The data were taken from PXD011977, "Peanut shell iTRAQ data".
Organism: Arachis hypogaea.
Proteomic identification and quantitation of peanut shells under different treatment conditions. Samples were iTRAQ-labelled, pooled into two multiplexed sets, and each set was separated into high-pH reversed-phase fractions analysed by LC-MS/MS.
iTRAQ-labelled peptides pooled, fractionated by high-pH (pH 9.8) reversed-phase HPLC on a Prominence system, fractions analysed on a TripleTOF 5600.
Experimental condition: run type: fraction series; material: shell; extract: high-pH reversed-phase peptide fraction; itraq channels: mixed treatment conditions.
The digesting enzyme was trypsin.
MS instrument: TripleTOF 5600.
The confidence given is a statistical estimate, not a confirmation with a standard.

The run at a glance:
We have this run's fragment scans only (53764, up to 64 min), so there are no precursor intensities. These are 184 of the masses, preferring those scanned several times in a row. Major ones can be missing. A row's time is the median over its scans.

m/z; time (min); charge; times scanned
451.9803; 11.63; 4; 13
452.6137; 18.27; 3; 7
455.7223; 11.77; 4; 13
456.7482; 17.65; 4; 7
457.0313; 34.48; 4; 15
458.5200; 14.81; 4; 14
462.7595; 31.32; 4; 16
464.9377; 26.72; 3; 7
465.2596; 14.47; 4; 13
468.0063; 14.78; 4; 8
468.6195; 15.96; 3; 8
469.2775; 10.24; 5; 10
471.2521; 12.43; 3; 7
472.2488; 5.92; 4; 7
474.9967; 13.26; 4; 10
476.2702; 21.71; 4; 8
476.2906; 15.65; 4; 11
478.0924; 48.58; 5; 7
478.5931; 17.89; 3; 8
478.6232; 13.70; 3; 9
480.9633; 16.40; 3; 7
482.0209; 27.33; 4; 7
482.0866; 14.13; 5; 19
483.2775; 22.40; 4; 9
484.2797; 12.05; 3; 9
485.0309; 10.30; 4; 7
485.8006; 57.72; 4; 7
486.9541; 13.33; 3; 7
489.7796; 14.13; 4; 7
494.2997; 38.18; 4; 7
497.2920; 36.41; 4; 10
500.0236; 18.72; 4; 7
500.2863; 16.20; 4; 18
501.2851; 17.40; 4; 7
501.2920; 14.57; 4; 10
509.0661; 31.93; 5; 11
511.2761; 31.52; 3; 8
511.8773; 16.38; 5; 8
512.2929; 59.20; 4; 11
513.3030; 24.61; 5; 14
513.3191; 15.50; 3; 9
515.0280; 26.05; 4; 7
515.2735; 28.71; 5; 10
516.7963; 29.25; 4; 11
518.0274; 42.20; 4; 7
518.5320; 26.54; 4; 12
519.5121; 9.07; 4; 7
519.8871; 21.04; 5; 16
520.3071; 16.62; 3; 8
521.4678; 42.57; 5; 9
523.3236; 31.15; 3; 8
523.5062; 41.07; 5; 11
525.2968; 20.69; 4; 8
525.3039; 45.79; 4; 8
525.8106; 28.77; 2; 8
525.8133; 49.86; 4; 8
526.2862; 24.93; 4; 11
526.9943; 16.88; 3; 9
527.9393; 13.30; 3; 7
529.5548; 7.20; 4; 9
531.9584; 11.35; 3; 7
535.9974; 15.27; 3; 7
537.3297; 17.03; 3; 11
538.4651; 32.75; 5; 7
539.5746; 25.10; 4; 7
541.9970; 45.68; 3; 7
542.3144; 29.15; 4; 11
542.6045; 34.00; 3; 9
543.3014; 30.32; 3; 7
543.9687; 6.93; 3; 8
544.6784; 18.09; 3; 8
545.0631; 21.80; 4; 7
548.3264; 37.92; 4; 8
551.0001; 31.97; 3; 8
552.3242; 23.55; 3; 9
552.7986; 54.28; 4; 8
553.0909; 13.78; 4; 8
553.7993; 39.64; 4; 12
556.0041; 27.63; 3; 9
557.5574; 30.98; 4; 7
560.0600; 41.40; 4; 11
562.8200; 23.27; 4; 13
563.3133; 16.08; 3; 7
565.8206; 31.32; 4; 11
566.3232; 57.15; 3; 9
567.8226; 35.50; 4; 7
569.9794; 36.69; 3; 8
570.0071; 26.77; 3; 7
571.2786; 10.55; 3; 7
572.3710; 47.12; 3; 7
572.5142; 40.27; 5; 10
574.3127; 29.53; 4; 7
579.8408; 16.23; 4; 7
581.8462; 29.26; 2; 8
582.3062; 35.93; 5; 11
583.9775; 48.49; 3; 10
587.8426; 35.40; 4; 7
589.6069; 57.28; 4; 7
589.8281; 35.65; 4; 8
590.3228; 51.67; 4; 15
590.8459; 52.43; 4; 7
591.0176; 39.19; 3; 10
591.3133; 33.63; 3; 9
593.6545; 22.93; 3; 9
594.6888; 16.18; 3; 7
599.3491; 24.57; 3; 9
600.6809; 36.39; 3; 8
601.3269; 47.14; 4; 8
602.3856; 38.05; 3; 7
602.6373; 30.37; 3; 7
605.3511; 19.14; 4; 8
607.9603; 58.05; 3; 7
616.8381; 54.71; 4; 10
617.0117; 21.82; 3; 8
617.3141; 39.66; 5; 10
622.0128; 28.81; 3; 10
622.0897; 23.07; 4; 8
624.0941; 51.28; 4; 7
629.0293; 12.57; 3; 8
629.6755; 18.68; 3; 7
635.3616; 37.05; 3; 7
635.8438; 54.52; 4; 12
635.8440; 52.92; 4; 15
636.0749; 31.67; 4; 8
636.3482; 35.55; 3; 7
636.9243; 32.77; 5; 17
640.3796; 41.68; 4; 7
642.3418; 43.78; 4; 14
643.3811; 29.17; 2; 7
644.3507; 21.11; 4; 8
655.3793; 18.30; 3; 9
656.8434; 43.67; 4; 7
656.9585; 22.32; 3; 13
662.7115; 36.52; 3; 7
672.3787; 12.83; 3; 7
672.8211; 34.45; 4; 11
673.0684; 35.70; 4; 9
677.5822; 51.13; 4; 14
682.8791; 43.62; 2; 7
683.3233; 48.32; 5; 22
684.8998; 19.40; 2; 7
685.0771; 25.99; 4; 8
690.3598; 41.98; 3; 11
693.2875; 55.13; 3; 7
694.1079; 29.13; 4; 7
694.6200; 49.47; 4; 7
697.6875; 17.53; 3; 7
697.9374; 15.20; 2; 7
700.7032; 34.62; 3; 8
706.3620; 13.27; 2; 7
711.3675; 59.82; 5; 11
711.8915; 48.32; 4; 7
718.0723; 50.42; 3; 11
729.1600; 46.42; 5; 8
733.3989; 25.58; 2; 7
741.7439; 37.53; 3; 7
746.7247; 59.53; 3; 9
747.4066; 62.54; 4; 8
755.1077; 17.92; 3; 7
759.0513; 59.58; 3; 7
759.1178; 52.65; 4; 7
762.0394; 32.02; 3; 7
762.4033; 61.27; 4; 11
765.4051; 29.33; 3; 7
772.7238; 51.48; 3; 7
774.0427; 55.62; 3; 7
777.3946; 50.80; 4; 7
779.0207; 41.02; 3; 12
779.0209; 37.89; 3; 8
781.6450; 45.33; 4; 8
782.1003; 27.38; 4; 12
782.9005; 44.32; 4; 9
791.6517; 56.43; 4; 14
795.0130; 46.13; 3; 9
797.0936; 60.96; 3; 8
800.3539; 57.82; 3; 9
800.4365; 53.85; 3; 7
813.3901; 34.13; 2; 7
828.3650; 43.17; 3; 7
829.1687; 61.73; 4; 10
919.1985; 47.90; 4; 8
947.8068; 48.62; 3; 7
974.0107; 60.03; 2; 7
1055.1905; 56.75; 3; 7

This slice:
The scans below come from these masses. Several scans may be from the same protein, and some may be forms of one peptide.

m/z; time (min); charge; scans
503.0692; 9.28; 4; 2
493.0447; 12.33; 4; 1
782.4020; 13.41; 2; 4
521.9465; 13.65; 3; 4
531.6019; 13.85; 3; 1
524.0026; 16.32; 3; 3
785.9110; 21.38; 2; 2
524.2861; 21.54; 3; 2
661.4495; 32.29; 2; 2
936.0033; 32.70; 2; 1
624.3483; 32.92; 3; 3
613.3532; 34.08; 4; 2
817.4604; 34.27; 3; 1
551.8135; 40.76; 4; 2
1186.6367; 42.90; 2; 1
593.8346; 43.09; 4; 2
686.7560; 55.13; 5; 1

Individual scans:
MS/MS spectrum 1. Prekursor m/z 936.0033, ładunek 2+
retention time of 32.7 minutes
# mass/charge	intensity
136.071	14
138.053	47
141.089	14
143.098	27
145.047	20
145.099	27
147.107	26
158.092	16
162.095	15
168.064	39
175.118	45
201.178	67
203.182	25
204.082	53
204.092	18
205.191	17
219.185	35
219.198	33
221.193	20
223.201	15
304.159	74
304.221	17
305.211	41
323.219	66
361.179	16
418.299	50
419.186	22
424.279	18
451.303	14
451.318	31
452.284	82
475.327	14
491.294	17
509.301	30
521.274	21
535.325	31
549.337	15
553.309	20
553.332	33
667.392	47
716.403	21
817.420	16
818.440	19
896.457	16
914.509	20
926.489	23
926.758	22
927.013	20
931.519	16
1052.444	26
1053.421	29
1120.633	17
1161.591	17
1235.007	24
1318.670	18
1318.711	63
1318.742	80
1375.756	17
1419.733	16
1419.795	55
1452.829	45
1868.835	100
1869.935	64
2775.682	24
Candidate peptides:
  [iTRAQ8plex]-FTPTYLQSAGLNVR, strong
What each peak is: 158.092 y1-NH3; 175.118 y1; 305.211 intact tag; 424.279 a1; 452.284 b1; 535.325 b2-H2O; 553.332 b2; 716.403 y7; 914.509 b5; 927.013 p-H2O^2; 1120.633 y10; 1318.711 y12; 1419.733 y13

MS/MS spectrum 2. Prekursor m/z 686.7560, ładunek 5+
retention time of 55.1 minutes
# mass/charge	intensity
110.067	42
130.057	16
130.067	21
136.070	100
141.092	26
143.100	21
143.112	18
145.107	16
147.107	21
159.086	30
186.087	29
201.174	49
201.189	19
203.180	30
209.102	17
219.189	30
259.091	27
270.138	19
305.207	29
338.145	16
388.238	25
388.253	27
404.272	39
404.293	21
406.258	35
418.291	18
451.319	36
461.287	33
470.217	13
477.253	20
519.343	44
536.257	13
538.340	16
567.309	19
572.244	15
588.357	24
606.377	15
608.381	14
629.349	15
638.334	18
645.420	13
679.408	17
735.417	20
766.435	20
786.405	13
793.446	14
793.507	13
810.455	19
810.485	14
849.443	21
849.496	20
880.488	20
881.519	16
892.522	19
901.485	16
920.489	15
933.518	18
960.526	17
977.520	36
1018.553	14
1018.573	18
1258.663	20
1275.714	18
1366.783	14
Candidate peptides:
  [iTRAQ8plex]-TLSENAGLNAMEIISSLYAEHASGNTK[iTRAQ8plex], strong
What each peak is: 406.258 b1; 451.319 y1; 519.343 b2; 588.357 b3-H2O; 606.377 b3; 735.417 b4; 793.446 y5-NH3; 810.455 y5; 920.489 b6; 977.520 b7; 1018.553 y7; 1258.663 b10-NH3

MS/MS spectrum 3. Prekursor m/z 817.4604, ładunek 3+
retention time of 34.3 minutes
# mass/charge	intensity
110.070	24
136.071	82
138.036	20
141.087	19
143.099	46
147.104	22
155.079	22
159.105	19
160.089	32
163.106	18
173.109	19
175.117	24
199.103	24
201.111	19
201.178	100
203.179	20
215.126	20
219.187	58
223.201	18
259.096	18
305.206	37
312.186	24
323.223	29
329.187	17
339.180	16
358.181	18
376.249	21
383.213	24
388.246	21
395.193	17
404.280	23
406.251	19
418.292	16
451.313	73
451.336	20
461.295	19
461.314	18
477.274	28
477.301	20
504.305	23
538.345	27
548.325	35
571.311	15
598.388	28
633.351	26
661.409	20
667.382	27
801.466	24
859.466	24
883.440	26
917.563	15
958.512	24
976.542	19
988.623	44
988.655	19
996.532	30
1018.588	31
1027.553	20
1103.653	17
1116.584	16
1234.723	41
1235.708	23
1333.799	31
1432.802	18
Candidate peptides:
  [iTRAQ8plex]-TAALTGAQVVMDAVNK[iTRAQ8plex]PR, strong
What each peak is: 175.117 y1; 477.301 b2; 548.325 b3; 661.409 b4; 667.382 y9^2; 801.466 b6-H2O; 988.623 y6; 1018.588 b8; 1103.653 y7; 1432.802 y10

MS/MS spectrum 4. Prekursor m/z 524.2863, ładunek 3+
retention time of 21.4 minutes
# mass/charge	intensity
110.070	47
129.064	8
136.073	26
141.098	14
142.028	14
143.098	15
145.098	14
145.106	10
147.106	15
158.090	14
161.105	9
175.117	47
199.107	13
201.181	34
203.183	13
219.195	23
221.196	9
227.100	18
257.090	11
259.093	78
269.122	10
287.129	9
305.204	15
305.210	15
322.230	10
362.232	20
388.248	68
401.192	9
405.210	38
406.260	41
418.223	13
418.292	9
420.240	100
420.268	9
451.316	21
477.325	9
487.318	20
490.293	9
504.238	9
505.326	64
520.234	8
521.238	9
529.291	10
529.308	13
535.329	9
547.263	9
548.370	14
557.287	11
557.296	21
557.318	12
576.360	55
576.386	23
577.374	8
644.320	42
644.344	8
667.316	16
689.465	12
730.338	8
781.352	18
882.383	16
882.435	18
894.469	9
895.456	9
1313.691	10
Candidate peptides:
  [iTRAQ8plex]-TVALTNFDTER, very strong
What each peak is: 158.090 y1-NH3; 175.117 y1; 287.129 y2-NH3; 305.210 intact tag; 405.210 y3; 406.260 b1; 477.325 a2; 487.318 b2-H2O; 505.326 b2; 520.234 y4; 548.370 a3; 576.360 b3; 667.316 y5; 781.352 y6; 882.383 y7

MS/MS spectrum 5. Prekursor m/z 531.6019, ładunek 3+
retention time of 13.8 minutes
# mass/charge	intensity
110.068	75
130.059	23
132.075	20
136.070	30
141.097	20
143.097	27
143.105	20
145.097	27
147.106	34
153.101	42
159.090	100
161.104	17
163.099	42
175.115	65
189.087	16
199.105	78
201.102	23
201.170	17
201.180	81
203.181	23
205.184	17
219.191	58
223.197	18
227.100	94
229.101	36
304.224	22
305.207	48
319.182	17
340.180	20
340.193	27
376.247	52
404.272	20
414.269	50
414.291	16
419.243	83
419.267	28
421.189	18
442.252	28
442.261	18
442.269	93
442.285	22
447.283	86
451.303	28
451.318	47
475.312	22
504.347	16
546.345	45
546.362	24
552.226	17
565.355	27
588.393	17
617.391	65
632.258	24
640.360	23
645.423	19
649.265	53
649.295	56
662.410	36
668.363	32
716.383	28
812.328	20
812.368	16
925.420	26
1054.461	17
Candidate peptides:
  [iTRAQ8plex]-HPELYPMMDR, very strong
What each peak is: 110.068 imm(H); 175.115 y1; 414.269 a1; 421.189 y3; 442.269 b1; 552.226 y4; 632.258 y5-NH3; 640.360 a3; 649.265 y5; 668.363 b3; 812.328 y6; 925.420 y7; 1054.461 y8

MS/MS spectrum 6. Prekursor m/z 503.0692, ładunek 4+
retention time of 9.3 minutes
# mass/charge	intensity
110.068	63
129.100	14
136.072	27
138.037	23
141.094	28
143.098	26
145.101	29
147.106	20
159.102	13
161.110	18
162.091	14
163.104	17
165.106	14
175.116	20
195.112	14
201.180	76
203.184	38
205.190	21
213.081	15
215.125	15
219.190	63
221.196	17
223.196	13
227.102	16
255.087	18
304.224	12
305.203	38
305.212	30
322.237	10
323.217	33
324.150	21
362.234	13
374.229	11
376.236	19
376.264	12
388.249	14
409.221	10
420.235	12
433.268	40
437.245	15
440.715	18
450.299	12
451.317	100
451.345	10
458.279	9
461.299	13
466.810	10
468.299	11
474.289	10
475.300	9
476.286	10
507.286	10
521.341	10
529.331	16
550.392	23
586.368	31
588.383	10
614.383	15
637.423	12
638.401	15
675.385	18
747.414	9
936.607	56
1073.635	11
Candidate peptides:
  [iTRAQ8plex]-QAK[iTRAQ8plex]PPELSVK[iTRAQ8plex], very strong
What each peak is: 305.212 intact tag; 433.268 b1; 451.317 y1; 550.392 y2; 637.423 y3; 936.607 b3; 1073.635 y7

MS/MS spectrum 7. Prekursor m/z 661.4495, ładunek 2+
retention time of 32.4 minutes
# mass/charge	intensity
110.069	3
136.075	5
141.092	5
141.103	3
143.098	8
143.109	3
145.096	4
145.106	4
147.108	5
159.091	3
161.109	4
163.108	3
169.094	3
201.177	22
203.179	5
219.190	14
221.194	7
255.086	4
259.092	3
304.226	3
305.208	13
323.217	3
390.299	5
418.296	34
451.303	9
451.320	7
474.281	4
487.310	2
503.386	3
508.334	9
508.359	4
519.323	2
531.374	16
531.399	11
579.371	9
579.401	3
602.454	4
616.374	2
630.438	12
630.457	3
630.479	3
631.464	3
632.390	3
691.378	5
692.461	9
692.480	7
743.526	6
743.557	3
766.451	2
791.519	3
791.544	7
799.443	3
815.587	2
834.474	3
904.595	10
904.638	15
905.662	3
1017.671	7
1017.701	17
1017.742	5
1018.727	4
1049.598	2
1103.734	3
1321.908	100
Candidate peptides:
  [iTRAQ8plex]-ILVLAGK[iTRAQ8plex], very strong
What each peak is: 305.208 intact tag; 390.299 a1; 418.296 b1; 451.320 y1; 503.386 a2; 508.334 y2; 531.374 b2; 579.371 y3; 602.454 a3; 630.457 b3; 692.461 y4; 743.526 b4; 791.519 y5; 904.595 y6

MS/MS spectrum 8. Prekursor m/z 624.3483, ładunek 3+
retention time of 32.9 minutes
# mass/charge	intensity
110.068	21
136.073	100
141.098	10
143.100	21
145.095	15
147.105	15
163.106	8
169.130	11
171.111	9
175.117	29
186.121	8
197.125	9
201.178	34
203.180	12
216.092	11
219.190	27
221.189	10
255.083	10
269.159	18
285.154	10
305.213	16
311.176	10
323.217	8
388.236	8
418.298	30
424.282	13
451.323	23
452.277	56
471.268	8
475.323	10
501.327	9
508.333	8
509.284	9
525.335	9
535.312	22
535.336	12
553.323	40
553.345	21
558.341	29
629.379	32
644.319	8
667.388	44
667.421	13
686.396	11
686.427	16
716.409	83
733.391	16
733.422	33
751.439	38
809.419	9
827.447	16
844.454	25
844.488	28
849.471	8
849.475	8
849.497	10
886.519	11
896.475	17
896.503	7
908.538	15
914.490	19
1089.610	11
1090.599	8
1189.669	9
The same neutral mass as scan 1, in a different charge state and at about the same time. Recurring here: that scan's b1, b2, b5, y1 and y7.
Candidate peptides:
  [iTRAQ8plex]-FTPTYLQSAGLNVR, very strong
What each peak is: 136.073 imm(Y); 171.111 internal GL; 175.117 y1; 305.213 intact tag; 388.236 y3; 424.282 a1; 452.277 b1; 525.335 a2; 535.312 b2-H2O; 553.323 b2; 558.341 y5; 629.379 y6; 716.409 y7; 733.422 b4-H2O; 751.439 b4; 827.447 y8-NH3; 844.454 y8; 896.475 b5-H2O; 914.490 b5

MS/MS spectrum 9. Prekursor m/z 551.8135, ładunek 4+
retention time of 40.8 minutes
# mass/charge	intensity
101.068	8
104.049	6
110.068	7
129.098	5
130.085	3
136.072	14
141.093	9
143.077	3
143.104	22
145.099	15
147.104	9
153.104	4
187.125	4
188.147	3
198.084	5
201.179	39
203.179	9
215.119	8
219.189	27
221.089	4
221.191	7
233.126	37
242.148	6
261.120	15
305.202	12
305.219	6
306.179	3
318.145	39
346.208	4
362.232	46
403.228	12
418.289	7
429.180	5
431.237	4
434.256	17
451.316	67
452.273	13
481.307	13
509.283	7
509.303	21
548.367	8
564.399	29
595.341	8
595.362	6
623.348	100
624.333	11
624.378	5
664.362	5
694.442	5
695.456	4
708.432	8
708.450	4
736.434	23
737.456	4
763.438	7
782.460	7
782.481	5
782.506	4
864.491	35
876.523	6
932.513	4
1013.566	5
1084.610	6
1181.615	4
Candidate peptides:
  [iTRAQ8plex]-GFNIQPYGIQSMLK[iTRAQ8plex], very strong
What each peak is: 318.145 internal PYG; 362.232 b1; 451.316 y1; 481.307 a2; 509.303 b2; 564.399 y2; 595.341 a3; 623.348 b3; 695.456 y3; 708.432 a4; 736.434 b4; 782.460 y11-H2O^2; 782.481 y4; 864.491 b5; 1181.615 b8

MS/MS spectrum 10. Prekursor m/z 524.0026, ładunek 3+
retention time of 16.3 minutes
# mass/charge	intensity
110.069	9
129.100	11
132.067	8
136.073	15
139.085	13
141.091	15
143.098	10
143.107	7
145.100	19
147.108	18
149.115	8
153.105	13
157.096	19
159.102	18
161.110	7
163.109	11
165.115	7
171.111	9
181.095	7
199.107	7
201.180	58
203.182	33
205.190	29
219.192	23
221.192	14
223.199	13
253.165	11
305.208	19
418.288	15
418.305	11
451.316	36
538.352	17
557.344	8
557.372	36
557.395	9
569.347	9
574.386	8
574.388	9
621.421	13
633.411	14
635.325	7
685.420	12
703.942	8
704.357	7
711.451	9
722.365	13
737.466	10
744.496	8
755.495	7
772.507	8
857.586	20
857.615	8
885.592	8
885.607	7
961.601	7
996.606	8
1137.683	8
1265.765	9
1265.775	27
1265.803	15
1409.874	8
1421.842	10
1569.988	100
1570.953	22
Candidate peptides:
  [iTRAQ8plex]-LRPTIFSK[iTRAQ8plex], moderate
What each peak is: 451.316 y1; 538.352 y2; 557.372 b2-NH3; 574.388 b2; 685.420 y3; 772.507 b4; 857.586 a5; 885.592 b5; 996.606 y6; 1569.988 p

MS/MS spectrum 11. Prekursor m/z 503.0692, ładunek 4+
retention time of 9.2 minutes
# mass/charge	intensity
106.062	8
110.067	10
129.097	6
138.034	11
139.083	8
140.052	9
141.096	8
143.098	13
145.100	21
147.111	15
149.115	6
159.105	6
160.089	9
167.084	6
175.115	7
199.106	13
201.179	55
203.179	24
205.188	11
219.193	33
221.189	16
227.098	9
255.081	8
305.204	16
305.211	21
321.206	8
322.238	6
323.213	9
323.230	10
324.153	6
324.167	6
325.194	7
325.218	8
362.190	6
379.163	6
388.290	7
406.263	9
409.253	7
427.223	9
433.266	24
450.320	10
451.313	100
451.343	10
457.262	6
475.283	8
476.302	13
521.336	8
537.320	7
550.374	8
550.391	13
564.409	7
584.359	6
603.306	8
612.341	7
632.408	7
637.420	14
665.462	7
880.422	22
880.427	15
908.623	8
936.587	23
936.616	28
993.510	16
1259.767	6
Same precursor as scan 6 and at about the same time. Shared peaks include that scan's b1, b3, y1, y2 and y3.
Candidate peptides:
  [iTRAQ8plex]-QAK[iTRAQ8plex]PPELSVK[iTRAQ8plex], very strong
What each peak is: 427.223 internal PELS; 433.266 b1; 451.313 y1; 537.320 y7^2; 550.391 y2; 637.420 y3; 908.623 a3; 936.616 b3; 1259.767 b6

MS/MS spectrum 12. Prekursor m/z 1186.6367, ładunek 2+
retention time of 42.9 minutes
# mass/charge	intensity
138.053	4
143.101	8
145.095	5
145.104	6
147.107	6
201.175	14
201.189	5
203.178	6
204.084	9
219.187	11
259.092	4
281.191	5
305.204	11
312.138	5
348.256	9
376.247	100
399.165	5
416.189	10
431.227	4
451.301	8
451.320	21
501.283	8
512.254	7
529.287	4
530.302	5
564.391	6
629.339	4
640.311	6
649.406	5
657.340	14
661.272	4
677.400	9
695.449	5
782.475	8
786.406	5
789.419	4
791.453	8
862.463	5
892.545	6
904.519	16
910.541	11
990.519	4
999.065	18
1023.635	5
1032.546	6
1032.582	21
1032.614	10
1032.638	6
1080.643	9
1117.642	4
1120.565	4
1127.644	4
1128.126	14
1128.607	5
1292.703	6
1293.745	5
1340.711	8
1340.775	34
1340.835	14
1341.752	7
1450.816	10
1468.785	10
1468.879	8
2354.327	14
Relative to scan 9, the neutral mass is about 168.03 Da heavier. The peaks in common include scan 9's y1, y3 and y4.
Candidate peptides:
  [iTRAQ8plex]-APGFNIQPYGIQSMLK[iTRAQ8plex], very strong
What each peak is: 348.256 a1; 376.247 b1; 451.320 y1; 657.340 internal PGFNIQ; 677.400 b4; 695.449 y3; 782.475 y4; 791.453 y11^2; 904.519 b6; 910.541 y5; 990.519 y15-NH3^2; 999.065 y15^2; 1023.635 y6; 1032.582 b7; 1080.643 y7; 1292.703 b9; 1340.775 y9; 1450.816 y10-H2O; 1468.785 y10

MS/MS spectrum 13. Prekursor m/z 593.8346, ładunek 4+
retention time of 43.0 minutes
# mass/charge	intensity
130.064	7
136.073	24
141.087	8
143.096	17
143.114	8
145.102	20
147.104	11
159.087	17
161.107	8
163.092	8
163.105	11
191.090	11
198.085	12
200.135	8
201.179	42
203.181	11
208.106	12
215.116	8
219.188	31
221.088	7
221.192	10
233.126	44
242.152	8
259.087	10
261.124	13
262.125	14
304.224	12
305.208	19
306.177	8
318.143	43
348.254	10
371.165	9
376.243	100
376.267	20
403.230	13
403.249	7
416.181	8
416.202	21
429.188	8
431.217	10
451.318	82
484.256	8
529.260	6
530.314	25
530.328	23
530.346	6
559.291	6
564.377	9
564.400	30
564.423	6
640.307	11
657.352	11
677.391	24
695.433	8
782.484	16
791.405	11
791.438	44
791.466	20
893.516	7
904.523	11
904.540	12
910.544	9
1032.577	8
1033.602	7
Same neutral mass as scan 12, in a different charge state and at about the same time. Shared peaks include that scan's b4, b6, b7, y1, y3, y4, y5 and y11^2.
Candidate peptides:
  [iTRAQ8plex]-APGFNIQPYGIQSMLK[iTRAQ8plex], very strong
What each peak is: 136.073 imm(Y); 318.143 internal PYG; 348.254 a1; 376.243 b1; 451.318 y1; 530.328 b3; 559.291 internal PYGIQ; 564.400 y2; 677.391 b4; 695.433 y3; 782.484 y4; 791.438 b5; 791.466 y11^2; 893.516 y5-NH3; 904.523 b6; 910.544 y5; 1032.577 b7

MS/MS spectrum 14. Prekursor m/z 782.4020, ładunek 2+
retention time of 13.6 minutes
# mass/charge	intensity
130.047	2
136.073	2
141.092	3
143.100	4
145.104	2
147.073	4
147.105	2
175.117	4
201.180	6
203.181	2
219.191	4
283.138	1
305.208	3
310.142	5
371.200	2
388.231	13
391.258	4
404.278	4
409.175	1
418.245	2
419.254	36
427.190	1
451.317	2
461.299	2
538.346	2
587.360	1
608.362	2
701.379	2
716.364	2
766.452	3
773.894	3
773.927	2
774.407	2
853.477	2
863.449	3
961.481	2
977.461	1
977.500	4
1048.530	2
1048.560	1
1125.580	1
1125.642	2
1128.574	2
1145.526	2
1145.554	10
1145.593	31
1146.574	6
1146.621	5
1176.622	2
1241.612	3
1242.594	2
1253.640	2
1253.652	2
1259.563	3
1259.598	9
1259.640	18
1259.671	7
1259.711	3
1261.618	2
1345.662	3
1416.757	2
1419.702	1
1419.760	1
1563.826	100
Candidate peptides:
  [iTRAQ8plex]-NPANFNVDNVR, very strong
What each peak is: 175.117 y1; 283.138 internal PAN; 305.208 intact tag; 371.200 y3-NH3; 388.231 y3; 391.258 a1; 419.254 b1; 701.379 b4; 716.364 y6; 773.894 p-NH3^2; 863.449 y7; 977.461 y8; 1048.530 y9; 1145.554 y10

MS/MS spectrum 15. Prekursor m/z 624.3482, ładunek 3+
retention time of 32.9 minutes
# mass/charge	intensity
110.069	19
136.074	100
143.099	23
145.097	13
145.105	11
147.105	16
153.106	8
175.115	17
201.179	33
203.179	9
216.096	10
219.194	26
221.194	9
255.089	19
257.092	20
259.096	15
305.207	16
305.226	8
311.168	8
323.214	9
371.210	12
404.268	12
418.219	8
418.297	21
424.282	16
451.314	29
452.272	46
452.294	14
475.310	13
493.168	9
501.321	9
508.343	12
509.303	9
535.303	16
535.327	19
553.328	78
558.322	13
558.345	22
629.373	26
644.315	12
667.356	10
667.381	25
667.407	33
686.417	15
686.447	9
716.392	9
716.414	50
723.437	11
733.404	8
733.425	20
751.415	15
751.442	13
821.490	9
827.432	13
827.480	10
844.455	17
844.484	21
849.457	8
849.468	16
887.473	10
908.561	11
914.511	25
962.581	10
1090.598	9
The same precursor as scan 8 and at about the same time. Shared peaks include that scan's b1, b2, b4, b5, y5, y6, y7 and y8.
Candidate peptides:
  [iTRAQ8plex]-FTPTYLQSAGLNVR, very strong
What each peak is: 136.074 imm(Y); 371.210 y3-NH3; 424.282 a1; 452.272 b1; 501.321 y4; 535.327 b2-H2O; 553.328 b2; 558.345 y5; 629.373 y6; 716.414 y7; 723.437 a4; 733.425 b4-H2O; 751.442 b4; 827.432 y8-NH3; 844.455 y8; 914.511 b5

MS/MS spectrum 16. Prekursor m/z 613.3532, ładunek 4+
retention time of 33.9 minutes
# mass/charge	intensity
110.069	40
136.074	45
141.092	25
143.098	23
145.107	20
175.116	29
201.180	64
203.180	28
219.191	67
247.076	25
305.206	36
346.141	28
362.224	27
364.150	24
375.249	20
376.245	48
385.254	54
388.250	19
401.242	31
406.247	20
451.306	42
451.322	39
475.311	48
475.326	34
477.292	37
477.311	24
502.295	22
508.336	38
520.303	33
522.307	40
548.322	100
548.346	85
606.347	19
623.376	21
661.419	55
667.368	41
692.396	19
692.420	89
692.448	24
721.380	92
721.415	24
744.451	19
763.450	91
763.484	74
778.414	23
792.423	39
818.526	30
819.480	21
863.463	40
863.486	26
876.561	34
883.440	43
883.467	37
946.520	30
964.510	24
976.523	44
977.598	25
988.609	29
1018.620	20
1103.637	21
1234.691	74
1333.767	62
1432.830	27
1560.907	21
Same neutral mass as scan 3, at another charge and at about the same time. Shared peaks include that scan's b2, b4, y1, y6, y7 and y10.
Candidate peptides:
  [iTRAQ8plex]-TAALTGAQVVMDAVNK[iTRAQ8plex]PR, very strong
What each peak is: 175.116 y1; 401.242 y4-NH3^2; 477.292 b2; 661.419 b4; 744.451 b5-H2O; 818.526 y4; 819.480 b6; 988.609 y6; 1103.637 y7; 1234.691 y8; 1333.767 y9; 1432.830 y10; 1560.907 y11

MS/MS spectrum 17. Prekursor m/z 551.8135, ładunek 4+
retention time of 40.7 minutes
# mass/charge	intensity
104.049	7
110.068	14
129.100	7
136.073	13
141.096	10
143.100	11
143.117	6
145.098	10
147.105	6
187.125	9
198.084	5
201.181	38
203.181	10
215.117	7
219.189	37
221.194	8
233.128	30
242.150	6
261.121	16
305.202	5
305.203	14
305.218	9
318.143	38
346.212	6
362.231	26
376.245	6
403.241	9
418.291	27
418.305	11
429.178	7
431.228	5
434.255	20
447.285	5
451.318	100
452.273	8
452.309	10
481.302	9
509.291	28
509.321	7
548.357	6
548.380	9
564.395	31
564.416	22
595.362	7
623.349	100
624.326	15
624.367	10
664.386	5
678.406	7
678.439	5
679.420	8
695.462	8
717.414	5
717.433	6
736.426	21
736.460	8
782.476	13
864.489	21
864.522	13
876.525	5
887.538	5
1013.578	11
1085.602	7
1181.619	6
Same precursor as scan 9 and at about the same time. Recurring here: that scan's b1, b3, b4, b5, b8, y1, y2 and y4.
Candidate peptides:
  [iTRAQ8plex]-GFNIQPYGIQSMLK[iTRAQ8plex], very strong
What each peak is: 136.073 imm(Y); 318.143 internal PYG; 362.231 b1; 431.228 internal PYGI; 451.318 y1; 481.302 a2; 564.395 y2; 595.362 a3; 623.349 b3; 678.406 y3-NH3; 736.426 b4; 782.476 y4; 864.489 b5; 1181.619 b8

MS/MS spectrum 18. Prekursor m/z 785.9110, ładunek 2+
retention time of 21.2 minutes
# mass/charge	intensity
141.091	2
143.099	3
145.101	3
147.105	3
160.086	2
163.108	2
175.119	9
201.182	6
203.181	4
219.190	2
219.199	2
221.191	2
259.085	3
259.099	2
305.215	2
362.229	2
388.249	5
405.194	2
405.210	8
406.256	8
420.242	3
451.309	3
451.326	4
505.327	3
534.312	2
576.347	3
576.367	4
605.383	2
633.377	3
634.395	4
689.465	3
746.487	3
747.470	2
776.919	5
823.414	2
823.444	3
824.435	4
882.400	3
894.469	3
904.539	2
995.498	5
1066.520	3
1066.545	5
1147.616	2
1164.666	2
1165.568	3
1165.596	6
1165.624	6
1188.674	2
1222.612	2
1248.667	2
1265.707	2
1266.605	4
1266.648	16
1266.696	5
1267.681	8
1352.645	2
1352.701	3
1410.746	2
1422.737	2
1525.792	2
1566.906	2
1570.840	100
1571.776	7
Same neutral mass as scan 4, in a different charge state and at about the same time. Recurring here: that scan's b1, b2, b3, y1, y3 and y7.
Candidate peptides:
  [iTRAQ8plex]-TVALTNFDTER, very strong
What each peak is: 175.119 y1; 305.215 intact tag; 405.210 y3; 406.256 b1; 505.327 b2; 576.367 b3; 776.919 p-H2O^2; 882.400 y7; 904.539 b6; 995.498 y8; 1066.520 y9; 1165.596 y10; 1267.681 b9; 1570.840 p

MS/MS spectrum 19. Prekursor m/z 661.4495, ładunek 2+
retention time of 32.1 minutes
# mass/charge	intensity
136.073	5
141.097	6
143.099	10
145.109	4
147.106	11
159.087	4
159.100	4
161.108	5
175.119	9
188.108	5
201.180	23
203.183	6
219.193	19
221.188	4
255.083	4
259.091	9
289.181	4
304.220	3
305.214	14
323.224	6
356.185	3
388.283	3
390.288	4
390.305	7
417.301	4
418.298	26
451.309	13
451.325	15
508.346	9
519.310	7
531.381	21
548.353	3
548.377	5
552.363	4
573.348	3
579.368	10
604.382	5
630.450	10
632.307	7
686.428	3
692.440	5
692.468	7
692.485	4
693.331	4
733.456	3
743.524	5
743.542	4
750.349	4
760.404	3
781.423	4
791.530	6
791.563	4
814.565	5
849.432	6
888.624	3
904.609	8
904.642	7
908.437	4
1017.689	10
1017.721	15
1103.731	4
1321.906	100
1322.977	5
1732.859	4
The same precursor as scan 7 and at about the same time. Recurring here: scan 7's b3, b4, y1, y2, y3, y4, y5 and y6.
Candidate peptides:
  [iTRAQ8plex]-ILVLAGK[iTRAQ8plex], very strong
What each peak is: 305.214 intact tag; 390.305 a1; 418.298 b1; 451.325 y1; 508.346 y2; 531.381 b2; 579.368 y3; 630.450 b3; 692.468 y4; 743.542 b4; 791.530 y5; 814.565 b5; 904.609 y6; 1321.906 p

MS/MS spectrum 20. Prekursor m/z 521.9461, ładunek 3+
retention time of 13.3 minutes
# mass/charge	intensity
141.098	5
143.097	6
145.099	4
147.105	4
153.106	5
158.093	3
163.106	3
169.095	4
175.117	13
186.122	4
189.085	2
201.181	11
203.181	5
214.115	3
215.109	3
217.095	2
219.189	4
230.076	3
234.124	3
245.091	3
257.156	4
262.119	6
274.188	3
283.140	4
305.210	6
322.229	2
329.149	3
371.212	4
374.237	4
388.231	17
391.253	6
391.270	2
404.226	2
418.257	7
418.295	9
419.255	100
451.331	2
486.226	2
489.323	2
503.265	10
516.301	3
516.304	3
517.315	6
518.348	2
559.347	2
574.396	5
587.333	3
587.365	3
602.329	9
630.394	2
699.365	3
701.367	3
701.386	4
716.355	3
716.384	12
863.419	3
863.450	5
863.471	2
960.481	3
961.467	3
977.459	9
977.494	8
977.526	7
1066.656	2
Same neutral mass as scan 14, at another charge and at about the same time. Recurring here: scan 14's b1, b4, y1, y3, y6 and y7.
Candidate peptides:
  [iTRAQ8plex]-NPANFNVDNVR, very strong
What each peak is: 158.093 y1-NH3; 175.117 y1; 230.076 internal DN; 234.124 internal NF-CO; 257.156 y2-NH3; 262.119 internal NF; 274.188 y2; 283.140 internal PAN; 329.149 internal NVD; 388.231 y3; 391.253 a1; 419.255 b1; 486.226 y4-NH3; 503.265 y4; 516.304 b2; 559.347 a3; 602.329 y5; 701.386 b4; 716.355 y6; 863.450 y7; 977.494 y8

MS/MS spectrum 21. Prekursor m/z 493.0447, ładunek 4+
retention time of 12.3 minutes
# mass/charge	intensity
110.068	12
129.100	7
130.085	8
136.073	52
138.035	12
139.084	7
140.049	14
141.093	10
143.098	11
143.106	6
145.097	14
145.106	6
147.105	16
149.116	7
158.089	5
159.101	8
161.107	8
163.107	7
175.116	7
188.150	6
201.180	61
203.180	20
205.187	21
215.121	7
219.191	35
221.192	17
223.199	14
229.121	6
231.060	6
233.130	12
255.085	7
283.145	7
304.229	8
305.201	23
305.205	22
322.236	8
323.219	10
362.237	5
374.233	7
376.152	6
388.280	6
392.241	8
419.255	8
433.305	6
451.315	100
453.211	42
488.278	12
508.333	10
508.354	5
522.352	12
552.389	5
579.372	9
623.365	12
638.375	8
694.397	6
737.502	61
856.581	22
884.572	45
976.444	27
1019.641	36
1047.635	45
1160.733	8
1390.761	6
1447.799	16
Candidate peptides:
  [iTRAQ8plex]-K[iTRAQ8plex]FYIDDGAK[iTRAQ8plex], very strong
What each peak is: 136.073 imm(Y); 231.060 internal DD; 433.305 y1-H2O; 451.315 y1; 522.352 y2; 579.372 y3; 638.375 b5^2; 694.397 y4; 737.502 b1; 856.581 a2; 884.572 b2; 1019.641 a3; 1047.635 b3; 1390.761 b6; 1447.799 b7

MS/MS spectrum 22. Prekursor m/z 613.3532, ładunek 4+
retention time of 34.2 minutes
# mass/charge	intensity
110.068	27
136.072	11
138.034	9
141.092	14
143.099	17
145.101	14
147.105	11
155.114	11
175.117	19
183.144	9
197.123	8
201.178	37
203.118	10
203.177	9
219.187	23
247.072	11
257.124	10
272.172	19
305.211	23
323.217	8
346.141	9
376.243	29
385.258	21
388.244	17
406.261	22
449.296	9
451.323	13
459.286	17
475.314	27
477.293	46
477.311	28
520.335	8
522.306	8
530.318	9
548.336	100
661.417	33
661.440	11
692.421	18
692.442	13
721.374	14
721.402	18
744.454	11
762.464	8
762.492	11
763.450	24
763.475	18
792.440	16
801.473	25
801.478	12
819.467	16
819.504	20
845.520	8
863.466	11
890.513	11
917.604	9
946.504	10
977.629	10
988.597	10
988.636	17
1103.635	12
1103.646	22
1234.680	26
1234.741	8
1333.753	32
The same precursor as scan 16 and at about the same time. Shared peaks include that scan's b2, b4, y1, y7, y8 and y9.
Candidate peptides:
  [iTRAQ8plex]-TAALTGAQVVMDAVNK[iTRAQ8plex]PR, very strong
What each peak is: 175.117 y1; 257.124 internal GAQ; 272.172 y2; 305.211 intact tag; 346.141 internal VMD; 406.261 b1; 449.296 a2; 459.286 b2-H2O; 477.293 b2; 520.335 a3; 530.318 b3-H2O; 548.336 b3; 661.417 b4; 744.454 b5-H2O; 762.464 b5; 801.478 b6-H2O; 890.513 b7; 988.636 y6; 1103.646 y7; 1234.680 y8; 1333.753 y9

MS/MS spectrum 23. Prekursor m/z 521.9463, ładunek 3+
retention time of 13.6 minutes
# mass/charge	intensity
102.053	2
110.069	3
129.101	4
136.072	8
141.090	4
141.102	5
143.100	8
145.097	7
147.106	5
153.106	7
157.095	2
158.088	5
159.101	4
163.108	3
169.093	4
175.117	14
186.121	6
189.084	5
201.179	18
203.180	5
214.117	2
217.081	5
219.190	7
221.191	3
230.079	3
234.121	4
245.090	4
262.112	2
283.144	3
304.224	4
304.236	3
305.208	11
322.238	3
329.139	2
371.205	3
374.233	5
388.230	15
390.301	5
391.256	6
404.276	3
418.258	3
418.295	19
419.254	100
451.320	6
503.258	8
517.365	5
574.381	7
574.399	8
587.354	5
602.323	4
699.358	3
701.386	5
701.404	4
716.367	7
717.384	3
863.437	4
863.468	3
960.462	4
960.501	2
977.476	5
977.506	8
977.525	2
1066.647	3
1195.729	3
The same precursor as scan 20 and at about the same time. The peaks in common include scan 20's b4, y1, y3, y4, y5, y6, y7 and y8.
Candidate peptides:
  [iTRAQ8plex]-NPANFNVDNVR, very strong
What each peak is: 175.117 y1; 186.121 internal NV-CO; 214.117 internal NV; 230.079 internal DN; 371.205 y3-NH3; 388.230 y3; 391.256 a1; 419.254 b1; 503.258 y4; 602.323 y5; 701.386 b4; 716.367 y6; 863.437 y7; 960.462 y8-NH3; 977.476 y8

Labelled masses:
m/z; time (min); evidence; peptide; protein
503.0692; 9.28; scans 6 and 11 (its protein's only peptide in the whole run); [iTRAQ8plex]-QAK[iTRAQ8plex]PPELSVK[iTRAQ8plex]; Protein kinase domain-containing protein (A0A444XPC4) (rests on one peptide)
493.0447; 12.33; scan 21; [iTRAQ8plex]-K[iTRAQ8plex]FYIDDGAK[iTRAQ8plex]; Patatin (A0A444WVN5)
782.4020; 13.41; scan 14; [iTRAQ8plex]-NPANFNVDNVR; CCT-theta (A0A445B155)
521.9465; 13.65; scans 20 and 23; [iTRAQ8plex]-NPANFNVDNVR; CCT-theta (A0A445B155)
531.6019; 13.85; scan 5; [iTRAQ8plex]-HPELYPMMDR; Patatin (A0A444WVN5)
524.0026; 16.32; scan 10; [iTRAQ8plex]-LRPTIFSK[iTRAQ8plex] (uncertain); Patatin (A0A444WVN5), if the peptide is right
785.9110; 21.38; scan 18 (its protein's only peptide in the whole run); [iTRAQ8plex]-TVALTNFDTER; NADP-dependent oxidoreductase domain-containing protein (A0A445EAM9) (rests on one peptide)
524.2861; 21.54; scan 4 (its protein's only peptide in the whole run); [iTRAQ8plex]-TVALTNFDTER; NADP-dependent oxidoreductase domain-containing protein (A0A445EAM9) (rests on one peptide)
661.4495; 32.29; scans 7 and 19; [iTRAQ8plex]-ILVLAGK[iTRAQ8plex]; a variant or close relative of CCT-theta (A0A445B155)
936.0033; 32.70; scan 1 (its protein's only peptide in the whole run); [iTRAQ8plex]-FTPTYLQSAGLNVR; Sugar phosphate transporter domain-containing protein (A0A445C274) (rests on one peptide)
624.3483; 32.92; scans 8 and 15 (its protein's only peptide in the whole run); [iTRAQ8plex]-FTPTYLQSAGLNVR; Sugar phosphate transporter domain-containing protein (A0A445C274) (rests on one peptide)
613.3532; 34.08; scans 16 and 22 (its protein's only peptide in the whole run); [iTRAQ8plex]-TAALTGAQVVMDAVNK[iTRAQ8plex]PR; Inositol-1-monophosphatase (A0A445A3U1) (rests on one peptide)
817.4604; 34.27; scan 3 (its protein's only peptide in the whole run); [iTRAQ8plex]-TAALTGAQVVMDAVNK[iTRAQ8plex]PR; Inositol-1-monophosphatase (A0A445A3U1) (rests on one peptide)
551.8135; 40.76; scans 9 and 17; [iTRAQ8plex]-GFNIQPYGIQSMLK[iTRAQ8plex]; CCT-theta (A0A445B155)
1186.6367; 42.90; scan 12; [iTRAQ8plex]-APGFNIQPYGIQSMLK[iTRAQ8plex]; CCT-theta (A0A445B155)
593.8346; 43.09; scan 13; [iTRAQ8plex]-APGFNIQPYGIQSMLK[iTRAQ8plex]; CCT-theta (A0A445B155)
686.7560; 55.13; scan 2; [iTRAQ8plex]-TLSENAGLNAMEIISSLYAEHASGNTK[iTRAQ8plex]; CCT-theta (A0A445B155)

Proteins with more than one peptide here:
- Scans 2, 7, 9, 12, 13, 14, 17, 19, 20 and 23: 5 peptides of CCT-theta (Ahy_A10g046958, A0A445B155) or of its close relatives.
- Scans 5 and 21: 2 peptides of Patatin (Ahy_Scaffold1g107416, A0A444WVN5). These scans cover residues 96-104 and 231-240 of its 406 residues. Scan 10 may belong here too.